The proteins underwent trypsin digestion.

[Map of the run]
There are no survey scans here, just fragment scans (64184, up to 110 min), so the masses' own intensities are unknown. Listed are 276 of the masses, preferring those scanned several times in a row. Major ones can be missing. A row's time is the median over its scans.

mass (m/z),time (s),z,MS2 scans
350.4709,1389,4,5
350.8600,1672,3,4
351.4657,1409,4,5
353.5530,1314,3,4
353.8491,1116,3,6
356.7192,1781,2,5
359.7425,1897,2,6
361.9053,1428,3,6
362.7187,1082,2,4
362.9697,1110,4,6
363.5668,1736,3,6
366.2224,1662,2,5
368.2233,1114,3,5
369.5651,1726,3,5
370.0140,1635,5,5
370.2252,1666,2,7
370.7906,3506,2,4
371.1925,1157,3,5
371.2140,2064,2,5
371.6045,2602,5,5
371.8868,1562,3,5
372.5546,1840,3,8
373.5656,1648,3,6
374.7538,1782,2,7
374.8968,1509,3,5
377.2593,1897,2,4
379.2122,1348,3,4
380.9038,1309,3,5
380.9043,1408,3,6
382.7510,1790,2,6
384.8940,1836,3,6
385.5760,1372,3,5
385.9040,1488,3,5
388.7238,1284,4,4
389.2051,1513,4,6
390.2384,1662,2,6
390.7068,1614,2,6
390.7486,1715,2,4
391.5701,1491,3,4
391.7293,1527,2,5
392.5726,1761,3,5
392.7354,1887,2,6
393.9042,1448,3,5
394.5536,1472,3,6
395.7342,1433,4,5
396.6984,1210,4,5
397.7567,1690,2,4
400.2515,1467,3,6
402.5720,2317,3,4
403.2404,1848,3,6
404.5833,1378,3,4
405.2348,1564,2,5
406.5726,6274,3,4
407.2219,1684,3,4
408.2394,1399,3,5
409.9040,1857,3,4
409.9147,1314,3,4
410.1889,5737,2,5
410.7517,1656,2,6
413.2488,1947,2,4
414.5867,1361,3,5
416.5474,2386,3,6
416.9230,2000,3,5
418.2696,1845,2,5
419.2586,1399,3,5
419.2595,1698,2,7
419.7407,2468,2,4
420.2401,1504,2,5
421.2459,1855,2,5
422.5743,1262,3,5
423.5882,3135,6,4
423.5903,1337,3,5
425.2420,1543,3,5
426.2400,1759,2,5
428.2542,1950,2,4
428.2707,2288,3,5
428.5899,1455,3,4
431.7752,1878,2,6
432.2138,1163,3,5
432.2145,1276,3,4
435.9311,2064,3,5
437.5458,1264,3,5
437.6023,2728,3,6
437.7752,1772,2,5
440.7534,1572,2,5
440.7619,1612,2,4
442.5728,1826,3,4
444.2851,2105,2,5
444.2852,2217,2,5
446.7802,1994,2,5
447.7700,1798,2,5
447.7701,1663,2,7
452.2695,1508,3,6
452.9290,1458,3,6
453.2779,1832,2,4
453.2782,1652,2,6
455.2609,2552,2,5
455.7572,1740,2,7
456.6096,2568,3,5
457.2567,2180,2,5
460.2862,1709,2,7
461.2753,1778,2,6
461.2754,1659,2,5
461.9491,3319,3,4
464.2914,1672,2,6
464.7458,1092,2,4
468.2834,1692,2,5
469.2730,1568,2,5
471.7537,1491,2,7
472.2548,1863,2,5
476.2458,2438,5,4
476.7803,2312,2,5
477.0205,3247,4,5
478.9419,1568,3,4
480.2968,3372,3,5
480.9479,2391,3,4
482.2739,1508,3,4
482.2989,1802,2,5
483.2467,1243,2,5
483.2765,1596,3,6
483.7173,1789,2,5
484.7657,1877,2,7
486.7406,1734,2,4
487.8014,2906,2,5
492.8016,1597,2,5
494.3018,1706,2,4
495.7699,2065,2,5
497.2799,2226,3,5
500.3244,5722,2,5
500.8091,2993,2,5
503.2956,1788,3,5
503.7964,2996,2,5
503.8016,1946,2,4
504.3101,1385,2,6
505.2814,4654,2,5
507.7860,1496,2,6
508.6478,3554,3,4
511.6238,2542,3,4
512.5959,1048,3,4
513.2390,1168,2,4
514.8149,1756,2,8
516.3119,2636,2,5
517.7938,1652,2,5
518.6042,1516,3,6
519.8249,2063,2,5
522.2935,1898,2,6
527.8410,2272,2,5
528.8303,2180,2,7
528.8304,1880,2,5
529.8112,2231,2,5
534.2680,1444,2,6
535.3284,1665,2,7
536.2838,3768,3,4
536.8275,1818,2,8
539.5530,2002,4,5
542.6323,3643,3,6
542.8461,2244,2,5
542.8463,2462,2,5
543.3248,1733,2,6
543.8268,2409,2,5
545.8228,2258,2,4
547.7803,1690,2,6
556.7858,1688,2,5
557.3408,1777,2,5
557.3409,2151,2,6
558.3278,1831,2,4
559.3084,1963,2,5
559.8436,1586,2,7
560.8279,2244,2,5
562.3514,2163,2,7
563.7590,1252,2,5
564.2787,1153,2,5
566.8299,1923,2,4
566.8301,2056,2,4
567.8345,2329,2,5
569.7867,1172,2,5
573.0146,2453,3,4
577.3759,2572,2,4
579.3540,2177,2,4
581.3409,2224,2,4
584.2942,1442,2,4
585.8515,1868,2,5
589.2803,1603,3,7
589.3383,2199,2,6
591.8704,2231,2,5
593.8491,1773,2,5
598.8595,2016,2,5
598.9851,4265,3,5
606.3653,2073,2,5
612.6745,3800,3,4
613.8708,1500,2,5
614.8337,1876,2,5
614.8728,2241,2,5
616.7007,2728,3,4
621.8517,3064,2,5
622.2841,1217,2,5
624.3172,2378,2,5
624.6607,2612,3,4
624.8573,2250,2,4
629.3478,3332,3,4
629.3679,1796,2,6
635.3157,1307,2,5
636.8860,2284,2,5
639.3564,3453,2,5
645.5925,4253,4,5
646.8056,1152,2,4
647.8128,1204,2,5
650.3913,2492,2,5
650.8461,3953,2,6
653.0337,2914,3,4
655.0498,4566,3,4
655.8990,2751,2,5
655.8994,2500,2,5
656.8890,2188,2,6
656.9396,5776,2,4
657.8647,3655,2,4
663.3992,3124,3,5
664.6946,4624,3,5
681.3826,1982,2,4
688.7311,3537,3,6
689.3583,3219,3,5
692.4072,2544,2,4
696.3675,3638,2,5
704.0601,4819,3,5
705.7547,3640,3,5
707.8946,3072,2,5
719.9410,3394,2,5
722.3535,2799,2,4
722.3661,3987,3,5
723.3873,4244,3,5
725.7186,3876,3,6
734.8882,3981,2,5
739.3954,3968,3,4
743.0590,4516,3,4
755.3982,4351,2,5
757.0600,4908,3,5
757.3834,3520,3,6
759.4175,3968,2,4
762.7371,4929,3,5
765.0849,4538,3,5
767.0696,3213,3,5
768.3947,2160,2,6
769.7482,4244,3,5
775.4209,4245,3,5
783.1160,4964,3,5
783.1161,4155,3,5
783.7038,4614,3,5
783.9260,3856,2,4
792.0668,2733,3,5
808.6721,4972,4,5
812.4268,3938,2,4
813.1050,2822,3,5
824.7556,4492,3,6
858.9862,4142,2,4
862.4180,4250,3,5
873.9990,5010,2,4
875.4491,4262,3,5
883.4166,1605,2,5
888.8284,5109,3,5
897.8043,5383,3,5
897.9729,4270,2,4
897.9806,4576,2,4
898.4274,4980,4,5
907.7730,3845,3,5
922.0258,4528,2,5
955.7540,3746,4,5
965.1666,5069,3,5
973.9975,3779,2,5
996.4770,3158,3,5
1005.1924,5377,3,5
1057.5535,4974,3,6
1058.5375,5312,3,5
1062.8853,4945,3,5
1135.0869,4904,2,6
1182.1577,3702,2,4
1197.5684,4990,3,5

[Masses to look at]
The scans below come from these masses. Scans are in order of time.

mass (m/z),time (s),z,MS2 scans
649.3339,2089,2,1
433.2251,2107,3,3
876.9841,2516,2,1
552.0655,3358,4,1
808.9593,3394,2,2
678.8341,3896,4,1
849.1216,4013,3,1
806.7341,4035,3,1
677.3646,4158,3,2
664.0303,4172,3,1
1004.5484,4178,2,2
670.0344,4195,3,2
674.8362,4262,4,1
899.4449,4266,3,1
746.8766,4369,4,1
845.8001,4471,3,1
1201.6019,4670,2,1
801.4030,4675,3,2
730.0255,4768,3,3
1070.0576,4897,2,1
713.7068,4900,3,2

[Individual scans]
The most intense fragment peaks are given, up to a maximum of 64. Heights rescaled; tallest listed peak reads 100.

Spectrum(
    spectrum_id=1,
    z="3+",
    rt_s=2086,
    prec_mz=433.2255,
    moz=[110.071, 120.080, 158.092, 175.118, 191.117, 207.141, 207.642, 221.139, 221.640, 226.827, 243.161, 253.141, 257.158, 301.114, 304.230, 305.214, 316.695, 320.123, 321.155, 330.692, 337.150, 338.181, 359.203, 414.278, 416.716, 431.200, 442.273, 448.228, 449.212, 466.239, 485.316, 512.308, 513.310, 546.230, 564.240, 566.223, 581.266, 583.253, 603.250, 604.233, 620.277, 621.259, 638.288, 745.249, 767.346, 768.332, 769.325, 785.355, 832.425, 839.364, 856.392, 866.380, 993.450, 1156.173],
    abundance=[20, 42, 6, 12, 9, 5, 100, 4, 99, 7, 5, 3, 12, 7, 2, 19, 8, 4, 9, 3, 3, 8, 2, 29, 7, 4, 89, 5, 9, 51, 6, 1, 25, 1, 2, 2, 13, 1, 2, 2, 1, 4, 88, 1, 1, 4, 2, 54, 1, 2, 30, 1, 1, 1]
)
Proposed peptide: [TMTpro]-HAFGDQYR (99%)
Annotation: 175.118 [y1], 338.181 [y2], 466.239 [y3], 581.266 [y4], 638.288 [y5], 785.355 [y6], 856.392 [y7], 442.273 [b1], 221.640 [b1²⁺], 513.310 [b2], 257.158 [b2²⁺], 330.692 [b3²⁺], 359.203 [b4²⁺], 832.425 [b5], 416.716 [b5²⁺], 158.092 [y1-NH3], 321.155 [y2-NH3], 448.228 [y3-H2O], 449.212 [y3-NH3], 564.240 [y4-NH3], 620.277 [y5-H2O], 621.259 [y5-NH3], 767.346 [y6-H2O], 768.332 [y6-NH3], 839.364 [y7-NH3], 414.278 [a1], 485.316 [a2], 301.114 [int. GDQ], 320.123 [int. FGD], 110.071 [immonium H], 120.080 [immonium F], 305.214 [intact tag]

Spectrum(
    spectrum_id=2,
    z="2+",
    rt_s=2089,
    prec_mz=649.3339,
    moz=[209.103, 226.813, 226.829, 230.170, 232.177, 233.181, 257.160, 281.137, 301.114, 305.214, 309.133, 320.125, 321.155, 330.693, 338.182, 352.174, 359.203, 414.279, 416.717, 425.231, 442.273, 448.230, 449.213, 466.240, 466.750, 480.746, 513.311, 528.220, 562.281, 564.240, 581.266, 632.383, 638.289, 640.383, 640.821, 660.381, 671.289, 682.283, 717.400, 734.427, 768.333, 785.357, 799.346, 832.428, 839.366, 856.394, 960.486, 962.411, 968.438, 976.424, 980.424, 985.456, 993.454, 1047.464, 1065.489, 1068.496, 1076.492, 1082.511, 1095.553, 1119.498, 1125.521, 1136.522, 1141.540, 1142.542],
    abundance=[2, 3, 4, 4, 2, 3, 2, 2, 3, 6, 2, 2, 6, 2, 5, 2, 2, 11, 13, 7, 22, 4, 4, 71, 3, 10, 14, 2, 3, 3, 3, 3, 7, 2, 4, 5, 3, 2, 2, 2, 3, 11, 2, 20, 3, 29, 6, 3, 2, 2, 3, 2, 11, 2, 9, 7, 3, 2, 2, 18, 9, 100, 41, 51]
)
Same neutral mass as scan 1, at another charge and at about the same time. Recurring here: scan 1's b5, b5²⁺, y2, y3, y4, y5, y6 and y7.
Proposed peptide: [TMTpro]-HAFGDQYR (99%)
Annotation: 338.182 [y2], 466.240 [y3], 581.266 [y4], 638.289 [y5], 785.357 [y6], 856.394 [y7], 442.273 [b1], 513.311 [b2], 660.381 [b3], 717.400 [b4], 359.203 [b4²⁺], 832.428 [b5], 416.717 [b5²⁺], 960.486 [b6], 480.746 [b6²⁺], 562.281 [b7²⁺], 321.155 [y2-NH3], 448.230 [y3-H2O], 449.213 [y3-NH3], 564.240 [y4-NH3], 768.333 [y6-NH3], 839.366 [y7-NH3], 414.279 [a1], 632.383 [a3], 640.821 [precursor-NH3²⁺], 301.114 [int. GDQ], 320.125 [int. FGD], 305.214 [intact tag]

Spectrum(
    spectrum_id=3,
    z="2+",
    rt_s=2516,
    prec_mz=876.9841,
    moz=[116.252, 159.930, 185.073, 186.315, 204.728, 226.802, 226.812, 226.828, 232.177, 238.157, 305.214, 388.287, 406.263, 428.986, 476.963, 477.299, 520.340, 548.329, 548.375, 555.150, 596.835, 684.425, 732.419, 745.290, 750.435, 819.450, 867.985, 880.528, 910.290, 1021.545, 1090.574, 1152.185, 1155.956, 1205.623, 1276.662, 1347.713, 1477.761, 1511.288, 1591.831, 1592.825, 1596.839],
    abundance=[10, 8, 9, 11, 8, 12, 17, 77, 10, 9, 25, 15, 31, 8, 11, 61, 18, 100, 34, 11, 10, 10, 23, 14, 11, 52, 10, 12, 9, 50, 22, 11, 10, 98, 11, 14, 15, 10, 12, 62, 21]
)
Proposed peptide: [TMTpro]-TAAPSPSSSDK[TMTpro]P (99%)
Annotation: 548.375 [y2], 750.435 [y4], 1021.545 [y7], 1205.623 [y9], 1276.662 [y10], 1347.713 [y11], 406.263 [b1], 477.299 [b2], 548.329 [b3], 732.419 [b5], 1090.574 [b9], 819.450 [b11²⁺], 520.340 [a3], 867.985 [precursor-H2O²⁺], 305.214 [intact tag]

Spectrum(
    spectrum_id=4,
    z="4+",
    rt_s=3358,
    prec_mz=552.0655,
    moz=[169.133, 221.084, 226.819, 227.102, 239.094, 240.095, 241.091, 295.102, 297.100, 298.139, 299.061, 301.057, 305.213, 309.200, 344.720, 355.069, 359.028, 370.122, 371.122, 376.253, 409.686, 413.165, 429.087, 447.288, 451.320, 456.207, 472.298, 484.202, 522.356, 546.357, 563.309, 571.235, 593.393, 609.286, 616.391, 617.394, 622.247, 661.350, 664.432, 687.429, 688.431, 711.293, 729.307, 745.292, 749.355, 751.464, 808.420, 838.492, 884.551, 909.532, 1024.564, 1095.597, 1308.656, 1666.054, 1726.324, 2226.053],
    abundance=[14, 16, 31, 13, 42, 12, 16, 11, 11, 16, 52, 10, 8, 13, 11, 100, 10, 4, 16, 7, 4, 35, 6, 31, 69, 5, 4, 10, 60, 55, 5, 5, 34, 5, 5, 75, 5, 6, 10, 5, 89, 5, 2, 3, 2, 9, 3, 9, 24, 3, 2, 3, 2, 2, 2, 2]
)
Proposed peptide: [TMTpro]-AAVAAPVPEADASSAAAK[TMTpro] (99%)
Annotation: 451.320 [y1], 522.356 [y2], 593.393 [y3], 664.432 [y4], 751.464 [y5], 838.492 [y6], 909.532 [y7], 1024.564 [y8], 1095.597 [y9], 661.350 [y11²⁺], 376.253 [b1], 447.288 [b2], 546.357 [b3], 617.394 [b4], 688.431 [b5], 884.551 [b7], 227.102 [int. PE], 298.139 [int. PEA], 413.165 [int. PEAD], 484.202 [int. PEADA], 571.235 [int. PEADAS], 609.286 [int. PVPEAD], 305.213 [intact tag]

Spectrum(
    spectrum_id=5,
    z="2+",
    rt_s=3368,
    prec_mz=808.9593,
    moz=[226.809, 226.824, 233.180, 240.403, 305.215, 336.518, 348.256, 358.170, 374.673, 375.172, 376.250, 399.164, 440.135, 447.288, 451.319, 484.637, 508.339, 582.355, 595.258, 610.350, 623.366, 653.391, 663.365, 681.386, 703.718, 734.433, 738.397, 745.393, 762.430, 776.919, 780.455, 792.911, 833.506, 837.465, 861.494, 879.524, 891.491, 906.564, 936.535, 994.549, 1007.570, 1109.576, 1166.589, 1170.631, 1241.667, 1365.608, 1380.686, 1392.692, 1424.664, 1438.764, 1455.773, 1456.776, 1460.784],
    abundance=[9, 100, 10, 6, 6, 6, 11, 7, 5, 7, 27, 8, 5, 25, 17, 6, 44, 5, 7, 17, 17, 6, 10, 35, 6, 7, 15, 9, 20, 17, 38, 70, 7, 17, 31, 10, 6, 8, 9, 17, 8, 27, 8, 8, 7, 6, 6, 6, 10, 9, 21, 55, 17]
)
Proposed peptide: [TMTpro]-AAYAVVDDGK[TMTpro] (99%)
Annotation: 451.319 [y1], 508.339 [y2], 623.366 [y3], 738.397 [y4], 837.465 [y5], 936.535 [y6], 1007.570 [y7], 1170.631 [y8], 1241.667 [y9], 376.250 [b1], 447.288 [b2], 610.350 [b3], 681.386 [b4], 780.455 [b5], 879.524 [b6], 994.549 [b7], 1109.576 [b8], 1166.589 [b9], 348.256 [a1], 582.355 [a3], 653.391 [a4], 305.215 [intact tag]

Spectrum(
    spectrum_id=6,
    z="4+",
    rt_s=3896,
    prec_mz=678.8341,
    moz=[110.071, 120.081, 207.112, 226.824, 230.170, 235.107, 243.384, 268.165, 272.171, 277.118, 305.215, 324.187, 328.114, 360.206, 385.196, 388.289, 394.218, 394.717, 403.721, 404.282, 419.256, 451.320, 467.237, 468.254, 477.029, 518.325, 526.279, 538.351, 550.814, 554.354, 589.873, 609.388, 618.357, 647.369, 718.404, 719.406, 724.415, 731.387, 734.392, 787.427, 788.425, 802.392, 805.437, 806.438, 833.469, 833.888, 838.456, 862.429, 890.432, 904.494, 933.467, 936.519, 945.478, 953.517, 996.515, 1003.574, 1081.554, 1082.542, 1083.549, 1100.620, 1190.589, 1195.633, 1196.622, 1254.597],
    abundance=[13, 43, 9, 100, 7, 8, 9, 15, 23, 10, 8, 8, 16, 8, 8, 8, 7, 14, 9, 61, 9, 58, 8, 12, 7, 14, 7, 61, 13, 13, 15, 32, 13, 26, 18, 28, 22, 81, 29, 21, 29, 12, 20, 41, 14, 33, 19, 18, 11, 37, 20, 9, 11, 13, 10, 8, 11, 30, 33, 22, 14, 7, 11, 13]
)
Proposed peptide: [TMTpro]-VPDDMAIAGFHGHDIGQVM[Oxidation]EPR (90%)
Annotation: 272.171 [y2], 945.478 [y8], 1254.597 [y11], 833.888 [y15²⁺], 890.432 [y16²⁺], 404.282 [b1], 731.387 [b4], 862.429 [b5], 933.467 [b6], 996.515 [y9-CH4SO], 1190.589 [y11-CH4SO], 328.114 [int. PDD], 110.071 [immonium H], 120.081 [immonium F], 305.215 [intact tag]
Looks chimeric with: [TMTpro]-NVEASFELNDASK[TMTpro] (3+), giving 451.320 [y1], 518.325 [b2], 538.351 [y2], 609.388 [y3], 647.369 [b3], 718.404 [b4], 724.415 [y4], 805.437 [b5], 838.456 [y5], 1081.554 [b7]

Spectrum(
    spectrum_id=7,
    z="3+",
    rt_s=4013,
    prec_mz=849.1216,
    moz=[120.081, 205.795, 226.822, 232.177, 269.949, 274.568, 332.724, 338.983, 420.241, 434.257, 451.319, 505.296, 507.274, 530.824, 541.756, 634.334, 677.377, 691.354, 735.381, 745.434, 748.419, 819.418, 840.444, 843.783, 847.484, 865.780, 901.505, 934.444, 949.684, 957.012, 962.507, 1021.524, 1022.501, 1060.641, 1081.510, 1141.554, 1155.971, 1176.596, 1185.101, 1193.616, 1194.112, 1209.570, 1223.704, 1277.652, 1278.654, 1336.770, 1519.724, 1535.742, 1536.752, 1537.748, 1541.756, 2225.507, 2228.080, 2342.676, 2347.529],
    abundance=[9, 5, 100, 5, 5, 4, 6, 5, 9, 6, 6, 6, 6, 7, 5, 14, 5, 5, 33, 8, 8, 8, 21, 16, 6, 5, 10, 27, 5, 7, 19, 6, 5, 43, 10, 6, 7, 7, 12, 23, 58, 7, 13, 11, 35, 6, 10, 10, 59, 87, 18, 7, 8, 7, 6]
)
Proposed peptide: [TMTpro]-EAEGQDFQLYPGELGK[TMTpro]R (99%)
Annotation: 332.724 [y3²⁺], 1060.641 [y7], 530.824 [y7²⁺], 1223.704 [y8], 434.257 [b1], 505.296 [b2], 634.334 [b3], 691.354 [b4], 819.418 [b5], 934.444 [b6], 1081.510 [b7], 1209.570 [b8], 120.081 [immonium F]
Looks chimeric with: [TMTpro]-DSGIAVDLTSAGMR (2+), giving 507.274 [b2], 677.377 [b4], 735.381 [y7], 748.419 [b5], 847.484 [b6], 962.507 [b7], 1277.652 [y13]

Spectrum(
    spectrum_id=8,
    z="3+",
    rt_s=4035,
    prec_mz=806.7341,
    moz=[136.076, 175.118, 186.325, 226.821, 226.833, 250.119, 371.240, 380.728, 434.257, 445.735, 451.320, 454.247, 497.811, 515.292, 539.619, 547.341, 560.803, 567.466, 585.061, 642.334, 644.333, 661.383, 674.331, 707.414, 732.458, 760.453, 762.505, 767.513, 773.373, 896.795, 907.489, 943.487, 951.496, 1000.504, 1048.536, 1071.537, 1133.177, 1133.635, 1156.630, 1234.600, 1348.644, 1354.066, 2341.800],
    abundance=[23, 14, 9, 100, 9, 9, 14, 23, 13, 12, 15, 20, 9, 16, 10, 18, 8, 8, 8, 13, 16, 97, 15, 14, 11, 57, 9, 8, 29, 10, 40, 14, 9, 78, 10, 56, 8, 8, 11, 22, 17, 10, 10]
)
Proposed peptide: [TMTpro]-ELNVM[Oxidation]YNYAGGIEEGSPVR (99%)
Annotation: 175.118 [y1], 371.240 [y3], 515.292 [y5], 644.333 [y6], 773.373 [y7], 943.487 [y9], 1000.504 [y10], 1071.537 [y11], 1234.600 [y12], 1348.644 [y13], 434.257 [b1], 547.341 [b2], 661.383 [b3], 760.453 [b4], 907.489 [b5], 732.458 [a4], 136.076 [immonium Y]

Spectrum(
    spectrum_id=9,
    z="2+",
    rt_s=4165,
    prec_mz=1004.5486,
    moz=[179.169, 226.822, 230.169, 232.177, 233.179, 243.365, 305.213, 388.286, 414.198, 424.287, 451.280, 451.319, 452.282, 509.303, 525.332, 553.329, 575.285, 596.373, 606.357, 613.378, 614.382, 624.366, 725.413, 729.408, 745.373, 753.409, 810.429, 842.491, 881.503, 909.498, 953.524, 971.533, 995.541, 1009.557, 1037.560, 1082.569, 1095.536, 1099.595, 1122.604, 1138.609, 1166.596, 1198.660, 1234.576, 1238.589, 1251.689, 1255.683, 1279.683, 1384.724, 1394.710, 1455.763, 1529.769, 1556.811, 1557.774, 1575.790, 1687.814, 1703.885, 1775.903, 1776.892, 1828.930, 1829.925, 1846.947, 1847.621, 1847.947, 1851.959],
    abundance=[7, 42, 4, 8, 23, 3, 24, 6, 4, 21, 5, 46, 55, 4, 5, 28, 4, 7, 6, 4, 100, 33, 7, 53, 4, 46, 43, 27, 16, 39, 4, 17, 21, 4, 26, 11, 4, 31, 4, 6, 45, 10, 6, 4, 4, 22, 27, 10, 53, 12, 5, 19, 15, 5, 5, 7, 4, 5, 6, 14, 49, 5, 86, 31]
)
Proposed peptide: [TMTpro]-FTAEGVQEIDYK[TMTpro] (99%)
Annotation: 451.319 [y1], 614.382 [y2], 729.408 [y3], 842.491 [y4], 971.533 [y5], 1099.595 [y6], 1198.660 [y7], 1255.683 [y8], 1384.724 [y9], 1455.763 [y10], 1556.811 [y11], 452.282 [b1], 553.329 [b2], 624.366 [b3], 753.409 [b4], 810.429 [b5], 909.498 [b6], 1037.560 [b7], 1166.596 [b8], 1279.683 [b9], 1394.710 [b10], 1557.774 [b11], 953.524 [y5-H2O], 1082.569 [y6-NH3], 606.357 [b3-H2O], 424.287 [a1], 525.332 [a2], 596.373 [a3], 725.413 [a4], 881.503 [a6], 1009.557 [a7], 1138.609 [a8], 1251.689 [a9], 1529.769 [a11], 995.541 [precursor-H2O²⁺], 414.198 [int. EGVQ], 305.213 [intact tag]

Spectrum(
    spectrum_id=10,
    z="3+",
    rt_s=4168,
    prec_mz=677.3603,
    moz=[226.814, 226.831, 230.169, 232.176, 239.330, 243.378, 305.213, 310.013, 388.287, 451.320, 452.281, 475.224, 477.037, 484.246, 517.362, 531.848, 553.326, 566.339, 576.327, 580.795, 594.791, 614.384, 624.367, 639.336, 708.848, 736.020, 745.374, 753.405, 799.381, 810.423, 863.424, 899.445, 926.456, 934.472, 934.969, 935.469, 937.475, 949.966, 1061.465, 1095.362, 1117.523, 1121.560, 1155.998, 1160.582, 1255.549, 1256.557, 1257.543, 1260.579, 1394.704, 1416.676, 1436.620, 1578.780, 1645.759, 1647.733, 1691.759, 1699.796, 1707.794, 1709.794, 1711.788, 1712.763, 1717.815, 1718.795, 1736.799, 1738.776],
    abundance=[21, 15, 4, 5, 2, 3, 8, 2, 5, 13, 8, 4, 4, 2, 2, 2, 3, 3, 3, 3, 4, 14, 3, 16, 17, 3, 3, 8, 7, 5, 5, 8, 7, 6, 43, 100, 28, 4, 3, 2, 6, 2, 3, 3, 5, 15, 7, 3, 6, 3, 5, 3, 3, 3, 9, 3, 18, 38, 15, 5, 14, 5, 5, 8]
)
Proposed peptide: [TMTpro]-FTAEGVQEIDYK[TMTpro] with a sodium ion in place of a proton (+21.982 Da) (unlocalised) (40%)
Annotation: 451.320 [y1], 614.384 [y2], 1121.560 [y6], 639.336 [y8²⁺], 1578.780 [y11], 452.281 [b1], 553.326 [b2], 624.367 [b3], 753.405 [b4], 810.423 [b5], 1416.676 [b10], 305.213 [intact tag]

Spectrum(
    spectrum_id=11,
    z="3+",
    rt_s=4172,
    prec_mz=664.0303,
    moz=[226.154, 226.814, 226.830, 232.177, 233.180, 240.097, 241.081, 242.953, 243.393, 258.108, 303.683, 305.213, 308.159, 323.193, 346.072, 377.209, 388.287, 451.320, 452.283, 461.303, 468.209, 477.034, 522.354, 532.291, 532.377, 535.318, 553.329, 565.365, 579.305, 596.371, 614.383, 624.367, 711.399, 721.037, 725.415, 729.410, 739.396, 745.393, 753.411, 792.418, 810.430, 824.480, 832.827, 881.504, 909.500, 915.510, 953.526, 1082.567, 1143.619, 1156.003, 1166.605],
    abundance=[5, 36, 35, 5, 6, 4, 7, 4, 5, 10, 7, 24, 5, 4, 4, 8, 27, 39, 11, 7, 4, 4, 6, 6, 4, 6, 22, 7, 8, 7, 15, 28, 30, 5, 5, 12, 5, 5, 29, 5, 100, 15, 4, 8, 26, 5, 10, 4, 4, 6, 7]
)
Against scan 9, this peptide measures about 18.01 Da lighter. The peaks in common include that scan's b2, b3, b4, b5, b6, b8, y1 and y2. Moved by the same mass: that scan's y3 to 711.399, y4 to 824.480, y5 to 953.526.
Proposed peptide: [TMTpro]-FTAEGVQEID[Dehydrated]YK[TMTpro] (85%)
Annotation: 451.320 [y1], 614.383 [y2], 711.399 [y3], 824.480 [y4], 953.526 [y5], 452.283 [b1], 553.329 [b2], 624.367 [b3], 753.411 [b4], 810.430 [b5], 909.500 [b6], 1166.605 [b8], 532.291 [y6-H2O²⁺], 535.318 [b2-H2O], 792.418 [b5-H2O], 596.371 [a3], 725.415 [a4], 881.504 [a6], 240.097 [int. QE-H2O], 258.108 [int. QE], 468.209 [int. QEID[Dehydrated]], 305.213 [intact tag]

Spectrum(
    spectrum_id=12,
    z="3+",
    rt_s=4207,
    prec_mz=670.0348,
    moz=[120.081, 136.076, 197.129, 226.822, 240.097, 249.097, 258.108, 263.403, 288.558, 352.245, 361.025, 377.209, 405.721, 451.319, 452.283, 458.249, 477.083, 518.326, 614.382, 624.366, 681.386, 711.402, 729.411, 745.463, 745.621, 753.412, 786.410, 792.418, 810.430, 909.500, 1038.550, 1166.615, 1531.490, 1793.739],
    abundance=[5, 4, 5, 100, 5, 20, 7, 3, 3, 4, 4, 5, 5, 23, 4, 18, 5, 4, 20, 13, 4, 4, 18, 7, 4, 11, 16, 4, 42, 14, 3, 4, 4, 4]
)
The same neutral mass as scan 9, in a different charge state. Shared peaks include that scan's b1, b3, b4, b5, b6, y1, y2 and y3.
Proposed peptide: [TMTpro]-FTAEGVQEIDYK[TMTpro] (99%)
Annotation: 451.319 [y1], 614.382 [y2], 729.411 [y3], 452.283 [b1], 624.366 [b3], 753.412 [b4], 810.430 [b5], 909.500 [b6], 711.402 [y3-H2O], 792.418 [b5-H2O], 240.097 [int. QE-H2O], 258.108 [int. QE], 120.081 [immonium F], 136.076 [immonium Y]

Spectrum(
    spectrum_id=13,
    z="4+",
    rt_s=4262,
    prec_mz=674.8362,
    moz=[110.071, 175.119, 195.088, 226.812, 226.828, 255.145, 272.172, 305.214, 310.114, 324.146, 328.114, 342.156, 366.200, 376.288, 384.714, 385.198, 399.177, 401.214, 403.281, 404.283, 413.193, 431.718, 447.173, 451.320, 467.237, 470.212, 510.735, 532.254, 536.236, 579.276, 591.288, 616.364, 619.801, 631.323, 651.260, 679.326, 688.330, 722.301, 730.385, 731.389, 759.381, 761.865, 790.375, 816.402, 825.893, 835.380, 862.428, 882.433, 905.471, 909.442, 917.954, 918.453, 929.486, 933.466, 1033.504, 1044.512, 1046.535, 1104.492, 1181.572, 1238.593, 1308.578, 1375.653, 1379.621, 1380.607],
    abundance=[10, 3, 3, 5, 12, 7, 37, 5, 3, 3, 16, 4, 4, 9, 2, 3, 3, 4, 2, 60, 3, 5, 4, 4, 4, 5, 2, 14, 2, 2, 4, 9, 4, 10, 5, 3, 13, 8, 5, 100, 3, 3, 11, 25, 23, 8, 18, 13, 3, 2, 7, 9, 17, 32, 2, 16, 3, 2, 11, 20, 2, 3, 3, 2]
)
Relative to scan 6, this peptide measures about 15.99 Da lighter. The peaks in common include scan 6's b1, b4, b5, b6 and y2. Shifted by that mass, divided by the ion's charge: scan 6's y8 to 929.486, y11 to 1238.593, y15²⁺ to 825.893, y16²⁺ to 882.433.
Proposed peptide: [TMTpro]-VPDDMAIAGFHGHDIGQVMEPR (99%)
Annotation: 175.119 [y1], 272.172 [y2], 401.214 [y3], 532.254 [y4], 631.323 [y5], 759.381 [y6], 816.402 [y7], 929.486 [y8], 1044.512 [y9], 1181.572 [y10], 591.288 [y10²⁺], 1238.593 [y11], 619.801 [y11²⁺], 1375.653 [y12], 688.330 [y12²⁺], 761.865 [y13²⁺], 790.375 [y14²⁺], 825.893 [y15²⁺], 882.433 [y16²⁺], 917.954 [y17²⁺], 404.283 [b1], 616.364 [b3], 731.389 [b4], 862.428 [b5], 933.466 [b6], 1033.504 [b17²⁺], 255.145 [y2-NH3], 679.326 [y12-H2O²⁺], 909.442 [y17-NH3²⁺], 376.288 [a1], 905.471 [a6], 195.088 [int. HG], 310.114 [int. GHD], 328.114 [int. PDD], 342.156 [int. GFH], 399.177 [int. GFHG], 413.193 [int. AGFH], 447.173 [int. HGHD], 110.071 [immonium H], 305.214 [intact tag], 918.453 [y17²⁺ isotope]

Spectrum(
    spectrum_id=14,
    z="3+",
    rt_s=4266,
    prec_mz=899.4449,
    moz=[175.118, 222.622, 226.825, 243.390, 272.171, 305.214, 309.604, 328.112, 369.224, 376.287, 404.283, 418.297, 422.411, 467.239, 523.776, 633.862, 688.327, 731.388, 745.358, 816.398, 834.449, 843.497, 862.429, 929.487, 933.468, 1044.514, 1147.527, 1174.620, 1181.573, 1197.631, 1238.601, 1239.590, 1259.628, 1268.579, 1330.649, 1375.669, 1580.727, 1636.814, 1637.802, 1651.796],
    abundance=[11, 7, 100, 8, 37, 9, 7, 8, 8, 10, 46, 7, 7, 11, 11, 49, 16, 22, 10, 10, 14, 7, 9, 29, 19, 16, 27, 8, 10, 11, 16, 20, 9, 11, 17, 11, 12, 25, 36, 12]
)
The same neutral mass as scan 13, at another charge and at about the same time. Shared peaks include that scan's y2, y7, y8, y9, y10, y11, y12 and y12²⁺.
Proposed peptide: [TMTpro]-VPDDMAIAGFHGHDIGQVMEPR (99%)
Annotation: 175.118 [y1], 272.171 [y2], 816.398 [y7], 929.487 [y8], 1044.514 [y9], 1181.573 [y10], 1238.601 [y11], 1375.669 [y12], 688.327 [y12²⁺], 404.283 [b1], 731.388 [b4], 862.429 [b5], 933.468 [b6], 1174.620 [b9], 376.287 [a1], 328.112 [int. PDD], 305.214 [intact tag]

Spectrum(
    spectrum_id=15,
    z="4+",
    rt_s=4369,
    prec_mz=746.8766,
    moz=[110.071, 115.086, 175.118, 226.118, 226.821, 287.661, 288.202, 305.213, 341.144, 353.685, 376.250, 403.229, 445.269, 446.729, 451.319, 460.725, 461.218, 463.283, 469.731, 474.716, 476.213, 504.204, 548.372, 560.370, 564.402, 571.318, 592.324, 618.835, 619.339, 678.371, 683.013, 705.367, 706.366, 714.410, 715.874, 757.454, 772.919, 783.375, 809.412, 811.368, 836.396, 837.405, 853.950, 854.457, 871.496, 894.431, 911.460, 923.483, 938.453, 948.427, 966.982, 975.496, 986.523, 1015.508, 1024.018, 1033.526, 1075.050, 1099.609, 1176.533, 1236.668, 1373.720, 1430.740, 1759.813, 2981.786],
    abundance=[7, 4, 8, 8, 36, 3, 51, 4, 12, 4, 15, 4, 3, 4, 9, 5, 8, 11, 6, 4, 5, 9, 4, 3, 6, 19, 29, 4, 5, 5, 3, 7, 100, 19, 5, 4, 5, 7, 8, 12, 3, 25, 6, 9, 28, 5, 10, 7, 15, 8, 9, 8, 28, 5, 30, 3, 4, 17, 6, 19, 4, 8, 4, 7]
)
Proposed peptide: [TMTpro]-ASENMTPQDYIGHHLN[Deamidated]NLQLDLR (98%)
Annotation: 175.118 [y1], 288.202 [y2], 403.229 [y3], 757.454 [y6], 871.496 [y7], 986.523 [y8], 1099.609 [y9], 1236.668 [y10], 618.835 [y10²⁺], 1373.720 [y11], 1430.740 [y12], 715.874 [y12²⁺], 853.950 [y14²⁺], 911.460 [y15²⁺], 975.496 [y16²⁺], 1024.018 [y17²⁺], 683.013 [y17³⁺], 376.250 [b1], 463.283 [b2], 592.324 [b3], 706.366 [b4], 837.405 [b5], 938.453 [b6], 966.982 [y16-NH3²⁺], 1015.508 [y17-NH3²⁺], 445.269 [b2-H2O], 678.371 [a4], 809.412 [a5], 226.118 [int. PQ], 341.144 [int. PQD], 504.204 [int. PQDY], 110.071 [immonium H], 305.213 [intact tag], 619.339 [y10²⁺ isotope], 854.457 [y14²⁺ isotope]

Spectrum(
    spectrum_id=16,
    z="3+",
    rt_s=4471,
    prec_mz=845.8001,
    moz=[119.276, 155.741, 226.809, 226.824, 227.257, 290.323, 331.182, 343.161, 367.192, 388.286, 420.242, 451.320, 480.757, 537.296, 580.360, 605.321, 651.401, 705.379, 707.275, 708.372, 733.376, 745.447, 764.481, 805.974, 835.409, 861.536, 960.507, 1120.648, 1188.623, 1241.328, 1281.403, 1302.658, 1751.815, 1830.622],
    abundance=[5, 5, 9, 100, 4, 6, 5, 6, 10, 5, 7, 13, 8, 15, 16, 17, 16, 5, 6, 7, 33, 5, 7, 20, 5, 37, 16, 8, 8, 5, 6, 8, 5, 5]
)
Proposed peptide: [TMTpro]-DGQQLNLDNIGTTPLAEK[TMTpro] (99%)
Annotation: 451.320 [y1], 580.360 [y2], 651.401 [y3], 764.481 [y4], 861.536 [y5], 1120.648 [y8], 420.242 [b1], 605.321 [b3], 733.376 [b4], 960.507 [b6], 1188.623 [b8], 1302.658 [b9], 705.379 [a4], 343.161 [int. NLD]

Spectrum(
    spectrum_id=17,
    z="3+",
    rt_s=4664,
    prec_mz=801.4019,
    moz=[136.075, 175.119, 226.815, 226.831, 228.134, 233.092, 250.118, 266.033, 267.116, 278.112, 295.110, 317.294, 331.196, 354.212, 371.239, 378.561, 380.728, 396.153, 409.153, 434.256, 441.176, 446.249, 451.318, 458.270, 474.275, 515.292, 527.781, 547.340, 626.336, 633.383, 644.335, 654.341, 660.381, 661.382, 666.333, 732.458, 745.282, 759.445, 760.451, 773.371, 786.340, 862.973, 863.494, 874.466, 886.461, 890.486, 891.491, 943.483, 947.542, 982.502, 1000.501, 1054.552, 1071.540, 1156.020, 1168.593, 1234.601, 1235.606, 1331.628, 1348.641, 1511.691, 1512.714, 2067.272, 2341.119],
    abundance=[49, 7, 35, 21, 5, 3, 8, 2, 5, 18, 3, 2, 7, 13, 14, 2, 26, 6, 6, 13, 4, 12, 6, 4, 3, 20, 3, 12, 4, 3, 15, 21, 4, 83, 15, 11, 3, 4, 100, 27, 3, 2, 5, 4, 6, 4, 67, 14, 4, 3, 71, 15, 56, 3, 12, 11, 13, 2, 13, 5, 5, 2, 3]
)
Against scan 8, this peptide measures about 16.00 Da lighter. The peaks in common include that scan's y5, y6, y7, y9, y10, y11, y12 and y13. Moved by the same mass: that scan's b5 to 891.491.
Proposed peptide: [TMTpro]-ELNVMYNYAGGIEEGSPVR (99%)
Annotation: 175.119 [y1], 371.239 [y3], 458.270 [y4], 515.292 [y5], 644.335 [y6], 773.371 [y7], 886.461 [y8], 943.483 [y9], 1000.501 [y10], 1071.540 [y11], 1234.601 [y12], 1348.641 [y13], 434.256 [b1], 547.340 [b2], 661.382 [b3], 760.451 [b4], 891.491 [b5], 1054.552 [b6], 1168.593 [b7], 354.212 [y3-NH3], 1331.628 [y13-NH3], 874.466 [b5-NH3], 633.383 [a3], 732.458 [a4], 863.494 [a5], 228.134 [int. LN], 250.118 [int. YN-CO], 267.116 [int. MY-CO], 278.112 [int. YN], 295.110 [int. MY], 409.153 [int. MYN], 441.176 [int. YNY], 136.075 [immonium Y], 1235.606 [y12 isotope]

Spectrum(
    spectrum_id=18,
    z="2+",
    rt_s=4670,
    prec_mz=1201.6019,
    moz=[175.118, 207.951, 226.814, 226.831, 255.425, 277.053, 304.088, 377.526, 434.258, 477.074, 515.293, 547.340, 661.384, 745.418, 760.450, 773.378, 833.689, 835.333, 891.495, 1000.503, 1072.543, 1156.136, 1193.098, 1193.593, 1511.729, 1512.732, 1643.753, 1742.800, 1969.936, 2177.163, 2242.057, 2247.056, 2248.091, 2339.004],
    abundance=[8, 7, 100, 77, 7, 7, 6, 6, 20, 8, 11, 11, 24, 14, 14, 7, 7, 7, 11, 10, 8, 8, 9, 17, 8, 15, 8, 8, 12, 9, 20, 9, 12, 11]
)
The same neutral mass as scan 17, in a different charge state and at about the same time. Shared peaks include that scan's b2, b3, b4, b5, y1, y5, y7 and y10.
Proposed peptide: [TMTpro]-ELNVMYNYAGGIEEGSPVR (99%)
Annotation: 175.118 [y1], 515.293 [y5], 773.378 [y7], 1000.503 [y10], 434.258 [b1], 547.340 [b2], 661.384 [b3], 760.450 [b4], 891.495 [b5], 1193.098 [precursor-NH3²⁺], 1193.593 [precursor-NH3²⁺ isotope]

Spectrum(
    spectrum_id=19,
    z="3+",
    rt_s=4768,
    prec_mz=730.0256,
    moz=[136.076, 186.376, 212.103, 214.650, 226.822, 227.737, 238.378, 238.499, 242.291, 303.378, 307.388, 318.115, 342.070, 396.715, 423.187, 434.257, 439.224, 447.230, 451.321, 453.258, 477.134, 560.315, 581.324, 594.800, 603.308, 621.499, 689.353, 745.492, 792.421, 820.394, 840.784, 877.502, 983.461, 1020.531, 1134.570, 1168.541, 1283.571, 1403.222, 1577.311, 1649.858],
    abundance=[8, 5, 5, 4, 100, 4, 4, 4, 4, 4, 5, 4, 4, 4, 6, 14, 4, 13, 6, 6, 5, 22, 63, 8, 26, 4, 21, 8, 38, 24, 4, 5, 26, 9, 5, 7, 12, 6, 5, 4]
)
Proposed peptide: [TMTpro]-Q[Deamidated]FPNIDNAYMELGTNR (99%)
Annotation: 447.230 [y4], 560.315 [y5], 689.353 [y6], 820.394 [y7], 983.461 [y8], 1168.541 [y10], 1283.571 [y11], 434.257 [b1], 581.324 [b2], 792.421 [b4], 1020.531 [b6], 1134.570 [b7], 212.103 [int. PN], 136.076 [immonium Y]

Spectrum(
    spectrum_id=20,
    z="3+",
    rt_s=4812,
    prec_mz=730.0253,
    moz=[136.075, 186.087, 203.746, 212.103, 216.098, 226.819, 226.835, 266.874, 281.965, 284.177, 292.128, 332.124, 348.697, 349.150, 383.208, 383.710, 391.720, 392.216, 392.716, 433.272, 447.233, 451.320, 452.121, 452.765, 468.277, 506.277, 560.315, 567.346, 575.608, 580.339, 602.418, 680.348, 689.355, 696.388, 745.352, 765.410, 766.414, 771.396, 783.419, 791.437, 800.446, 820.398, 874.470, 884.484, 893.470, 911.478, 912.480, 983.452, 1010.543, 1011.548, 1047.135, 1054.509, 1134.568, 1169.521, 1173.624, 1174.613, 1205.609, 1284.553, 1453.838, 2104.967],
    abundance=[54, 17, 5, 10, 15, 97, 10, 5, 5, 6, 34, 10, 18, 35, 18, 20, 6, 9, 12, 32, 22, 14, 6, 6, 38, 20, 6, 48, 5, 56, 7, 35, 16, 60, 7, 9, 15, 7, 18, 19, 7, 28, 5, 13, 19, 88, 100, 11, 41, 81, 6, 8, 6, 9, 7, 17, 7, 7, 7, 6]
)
The same precursor as scan 19. A modification may sit on another residue here, which would move the fragments between the two sites. Recurring here: that scan's b7, y4, y5, y6, y7 and y8.
Proposed peptide: [TMTpro]-QFPNIDN[Deamidated]AYMELGTNR (99%)
Annotation: 447.233 [y4], 560.315 [y5], 689.355 [y6], 820.398 [y7], 983.452 [y8], 1054.509 [y9], 1169.521 [y10], 1284.553 [y11], 433.272 [b1], 580.339 [b2], 791.437 [b4], 1134.568 [b7], 1205.609 [b8], 136.075 [immonium Y]

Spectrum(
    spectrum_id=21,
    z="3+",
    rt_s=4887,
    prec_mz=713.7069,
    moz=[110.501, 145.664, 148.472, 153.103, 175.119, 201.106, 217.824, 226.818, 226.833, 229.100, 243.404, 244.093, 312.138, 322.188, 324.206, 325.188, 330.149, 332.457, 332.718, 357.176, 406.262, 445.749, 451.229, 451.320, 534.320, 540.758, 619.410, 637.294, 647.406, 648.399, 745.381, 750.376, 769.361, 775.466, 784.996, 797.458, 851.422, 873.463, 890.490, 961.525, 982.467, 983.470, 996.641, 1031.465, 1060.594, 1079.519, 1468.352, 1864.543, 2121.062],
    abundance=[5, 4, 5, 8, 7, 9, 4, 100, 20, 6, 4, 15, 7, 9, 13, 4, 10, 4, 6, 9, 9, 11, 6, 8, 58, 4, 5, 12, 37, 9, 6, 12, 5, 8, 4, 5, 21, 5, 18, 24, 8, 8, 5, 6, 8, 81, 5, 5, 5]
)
Proposed peptide: [TMTpro]-TQLQDAVPMTLGQ[Deamidated]EFR (98%)
Annotation: 175.119 [y1], 322.188 [y2], 451.229 [y3], 637.294 [y5], 750.376 [y6], 851.422 [y7], 982.467 [y8], 1079.519 [y9], 406.262 [b1], 534.320 [b2], 647.406 [b3], 775.466 [b4], 890.490 [b5], 961.525 [b6], 1060.594 [b7], 873.463 [b5-NH3], 619.410 [a3], 201.106 [int. PM-CO], 229.100 [int. PM], 244.093 [int. QD], 312.138 [int. PMT-H2O], 330.149 [int. PMT], 357.176 [int. LQD], 983.470 [y8 isotope]

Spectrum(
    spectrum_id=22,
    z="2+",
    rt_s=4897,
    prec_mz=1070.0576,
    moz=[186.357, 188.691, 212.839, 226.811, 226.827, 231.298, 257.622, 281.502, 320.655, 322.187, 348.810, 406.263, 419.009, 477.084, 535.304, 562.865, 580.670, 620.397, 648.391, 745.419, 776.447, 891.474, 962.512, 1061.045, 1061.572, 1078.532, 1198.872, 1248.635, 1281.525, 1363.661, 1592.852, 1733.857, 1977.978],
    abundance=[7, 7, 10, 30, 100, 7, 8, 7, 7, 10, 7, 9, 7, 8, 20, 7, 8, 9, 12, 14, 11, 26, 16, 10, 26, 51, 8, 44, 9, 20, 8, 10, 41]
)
Proposed peptide: [TMTpro]-TQ[Deamidated]LQDAVPMTLGQEFR (99%)
Annotation: 322.187 [y2], 1078.532 [y9], 1248.635 [y11], 1363.661 [y12], 1733.857 [y15], 406.263 [b1], 535.304 [b2], 648.391 [b3], 776.447 [b4], 891.474 [b5], 962.512 [b6], 1061.572 [b7], 620.397 [a3], 1061.045 [precursor-H2O²⁺]

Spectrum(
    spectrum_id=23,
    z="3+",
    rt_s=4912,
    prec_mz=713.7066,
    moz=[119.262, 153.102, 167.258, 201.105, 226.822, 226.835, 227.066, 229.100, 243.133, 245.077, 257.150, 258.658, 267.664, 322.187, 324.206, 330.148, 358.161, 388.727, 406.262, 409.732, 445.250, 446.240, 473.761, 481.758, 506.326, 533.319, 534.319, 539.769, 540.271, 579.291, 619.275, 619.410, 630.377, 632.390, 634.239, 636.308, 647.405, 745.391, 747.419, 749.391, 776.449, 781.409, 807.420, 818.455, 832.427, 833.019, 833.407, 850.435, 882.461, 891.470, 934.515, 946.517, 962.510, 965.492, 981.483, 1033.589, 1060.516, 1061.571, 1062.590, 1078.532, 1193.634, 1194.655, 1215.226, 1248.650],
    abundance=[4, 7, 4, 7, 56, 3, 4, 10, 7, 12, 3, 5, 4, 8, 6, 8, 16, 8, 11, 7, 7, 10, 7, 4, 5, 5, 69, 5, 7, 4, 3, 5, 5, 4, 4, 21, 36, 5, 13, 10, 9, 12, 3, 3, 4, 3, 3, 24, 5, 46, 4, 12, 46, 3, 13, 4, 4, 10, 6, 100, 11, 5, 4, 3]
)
Same precursor as scan 21 and at about the same time. A modification may sit on another residue here, which would move the fragments between the two sites. Recurring here: that scan's b1, b2, b3 and y2.
Proposed peptide: [TMTpro]-TQLQ[Deamidated]DAVPMTLGQEFR (99%)
Annotation: 322.187 [y2], 579.291 [y4], 636.308 [y5], 749.391 [y6], 850.435 [y7], 981.483 [y8], 1078.532 [y9], 539.769 [y9²⁺], 1248.650 [y11], 406.262 [b1], 534.319 [b2], 647.405 [b3], 776.449 [b4], 891.470 [b5], 962.510 [b6], 1061.571 [b7], 619.275 [y5-NH3], 832.427 [y7-H2O], 833.407 [y7-NH3], 1060.516 [y9-H2O], 630.377 [b3-NH3], 506.326 [a2], 619.410 [a3], 934.515 [a6], 1033.589 [a7], 201.105 [int. PM-CO], 229.100 [int. PM], 243.133 [int. LQ[Deamidated]], 245.077 [int. Q[Deamidated]D], 330.148 [int. PMT], 358.161 [int. LQ[Deamidated]D], 540.271 [y9²⁺ isotope]

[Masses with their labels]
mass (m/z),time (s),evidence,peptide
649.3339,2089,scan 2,[TMTpro]-HAFGDQYR
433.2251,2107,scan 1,[TMTpro]-HAFGDQYR
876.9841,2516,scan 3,[TMTpro]-TAAPSPSSSDK[TMTpro]P
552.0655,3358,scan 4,[TMTpro]-AAVAAPVPEADASSAAAK[TMTpro]
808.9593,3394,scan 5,[TMTpro]-AAYAVVDDGK[TMTpro]
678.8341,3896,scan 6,[TMTpro]-VPDDMAIAGFHGHDIGQVM[Oxidation]EPR
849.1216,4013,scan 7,[TMTpro]-EAEGQDFQLYPGELGK[TMTpro]R
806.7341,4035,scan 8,[TMTpro]-ELNVM[Oxidation]YNYAGGIEEGSPVR
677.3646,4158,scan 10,[TMTpro]-FTAEGVQEIDYK[TMTpro] + a sodium ion in place of a proton (+21.982 Da) (site open) (only a guess)
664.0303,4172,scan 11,[TMTpro]-FTAEGVQEID[Dehydrated]YK[TMTpro]
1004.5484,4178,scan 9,[TMTpro]-FTAEGVQEIDYK[TMTpro]
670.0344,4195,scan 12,[TMTpro]-FTAEGVQEIDYK[TMTpro]
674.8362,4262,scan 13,[TMTpro]-VPDDMAIAGFHGHDIGQVMEPR
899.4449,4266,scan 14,[TMTpro]-VPDDMAIAGFHGHDIGQVMEPR
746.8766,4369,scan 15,[TMTpro]-ASENMTPQDYIGHHLN[Deamidated]NLQLDLR
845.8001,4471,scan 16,[TMTpro]-DGQQLNLDNIGTTPLAEK[TMTpro]
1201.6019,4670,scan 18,[TMTpro]-ELNVMYNYAGGIEEGSPVR
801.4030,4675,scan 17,[TMTpro]-ELNVMYNYAGGIEEGSPVR
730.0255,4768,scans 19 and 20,[TMTpro]-Q[Deamidated]FPNIDNAYMELGTNR
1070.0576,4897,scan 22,[TMTpro]-TQ[Deamidated]LQDAVPMTLGQEFR
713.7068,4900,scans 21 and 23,[TMTpro]-TQLQ[Deamidated]DAVPMTLGQEFR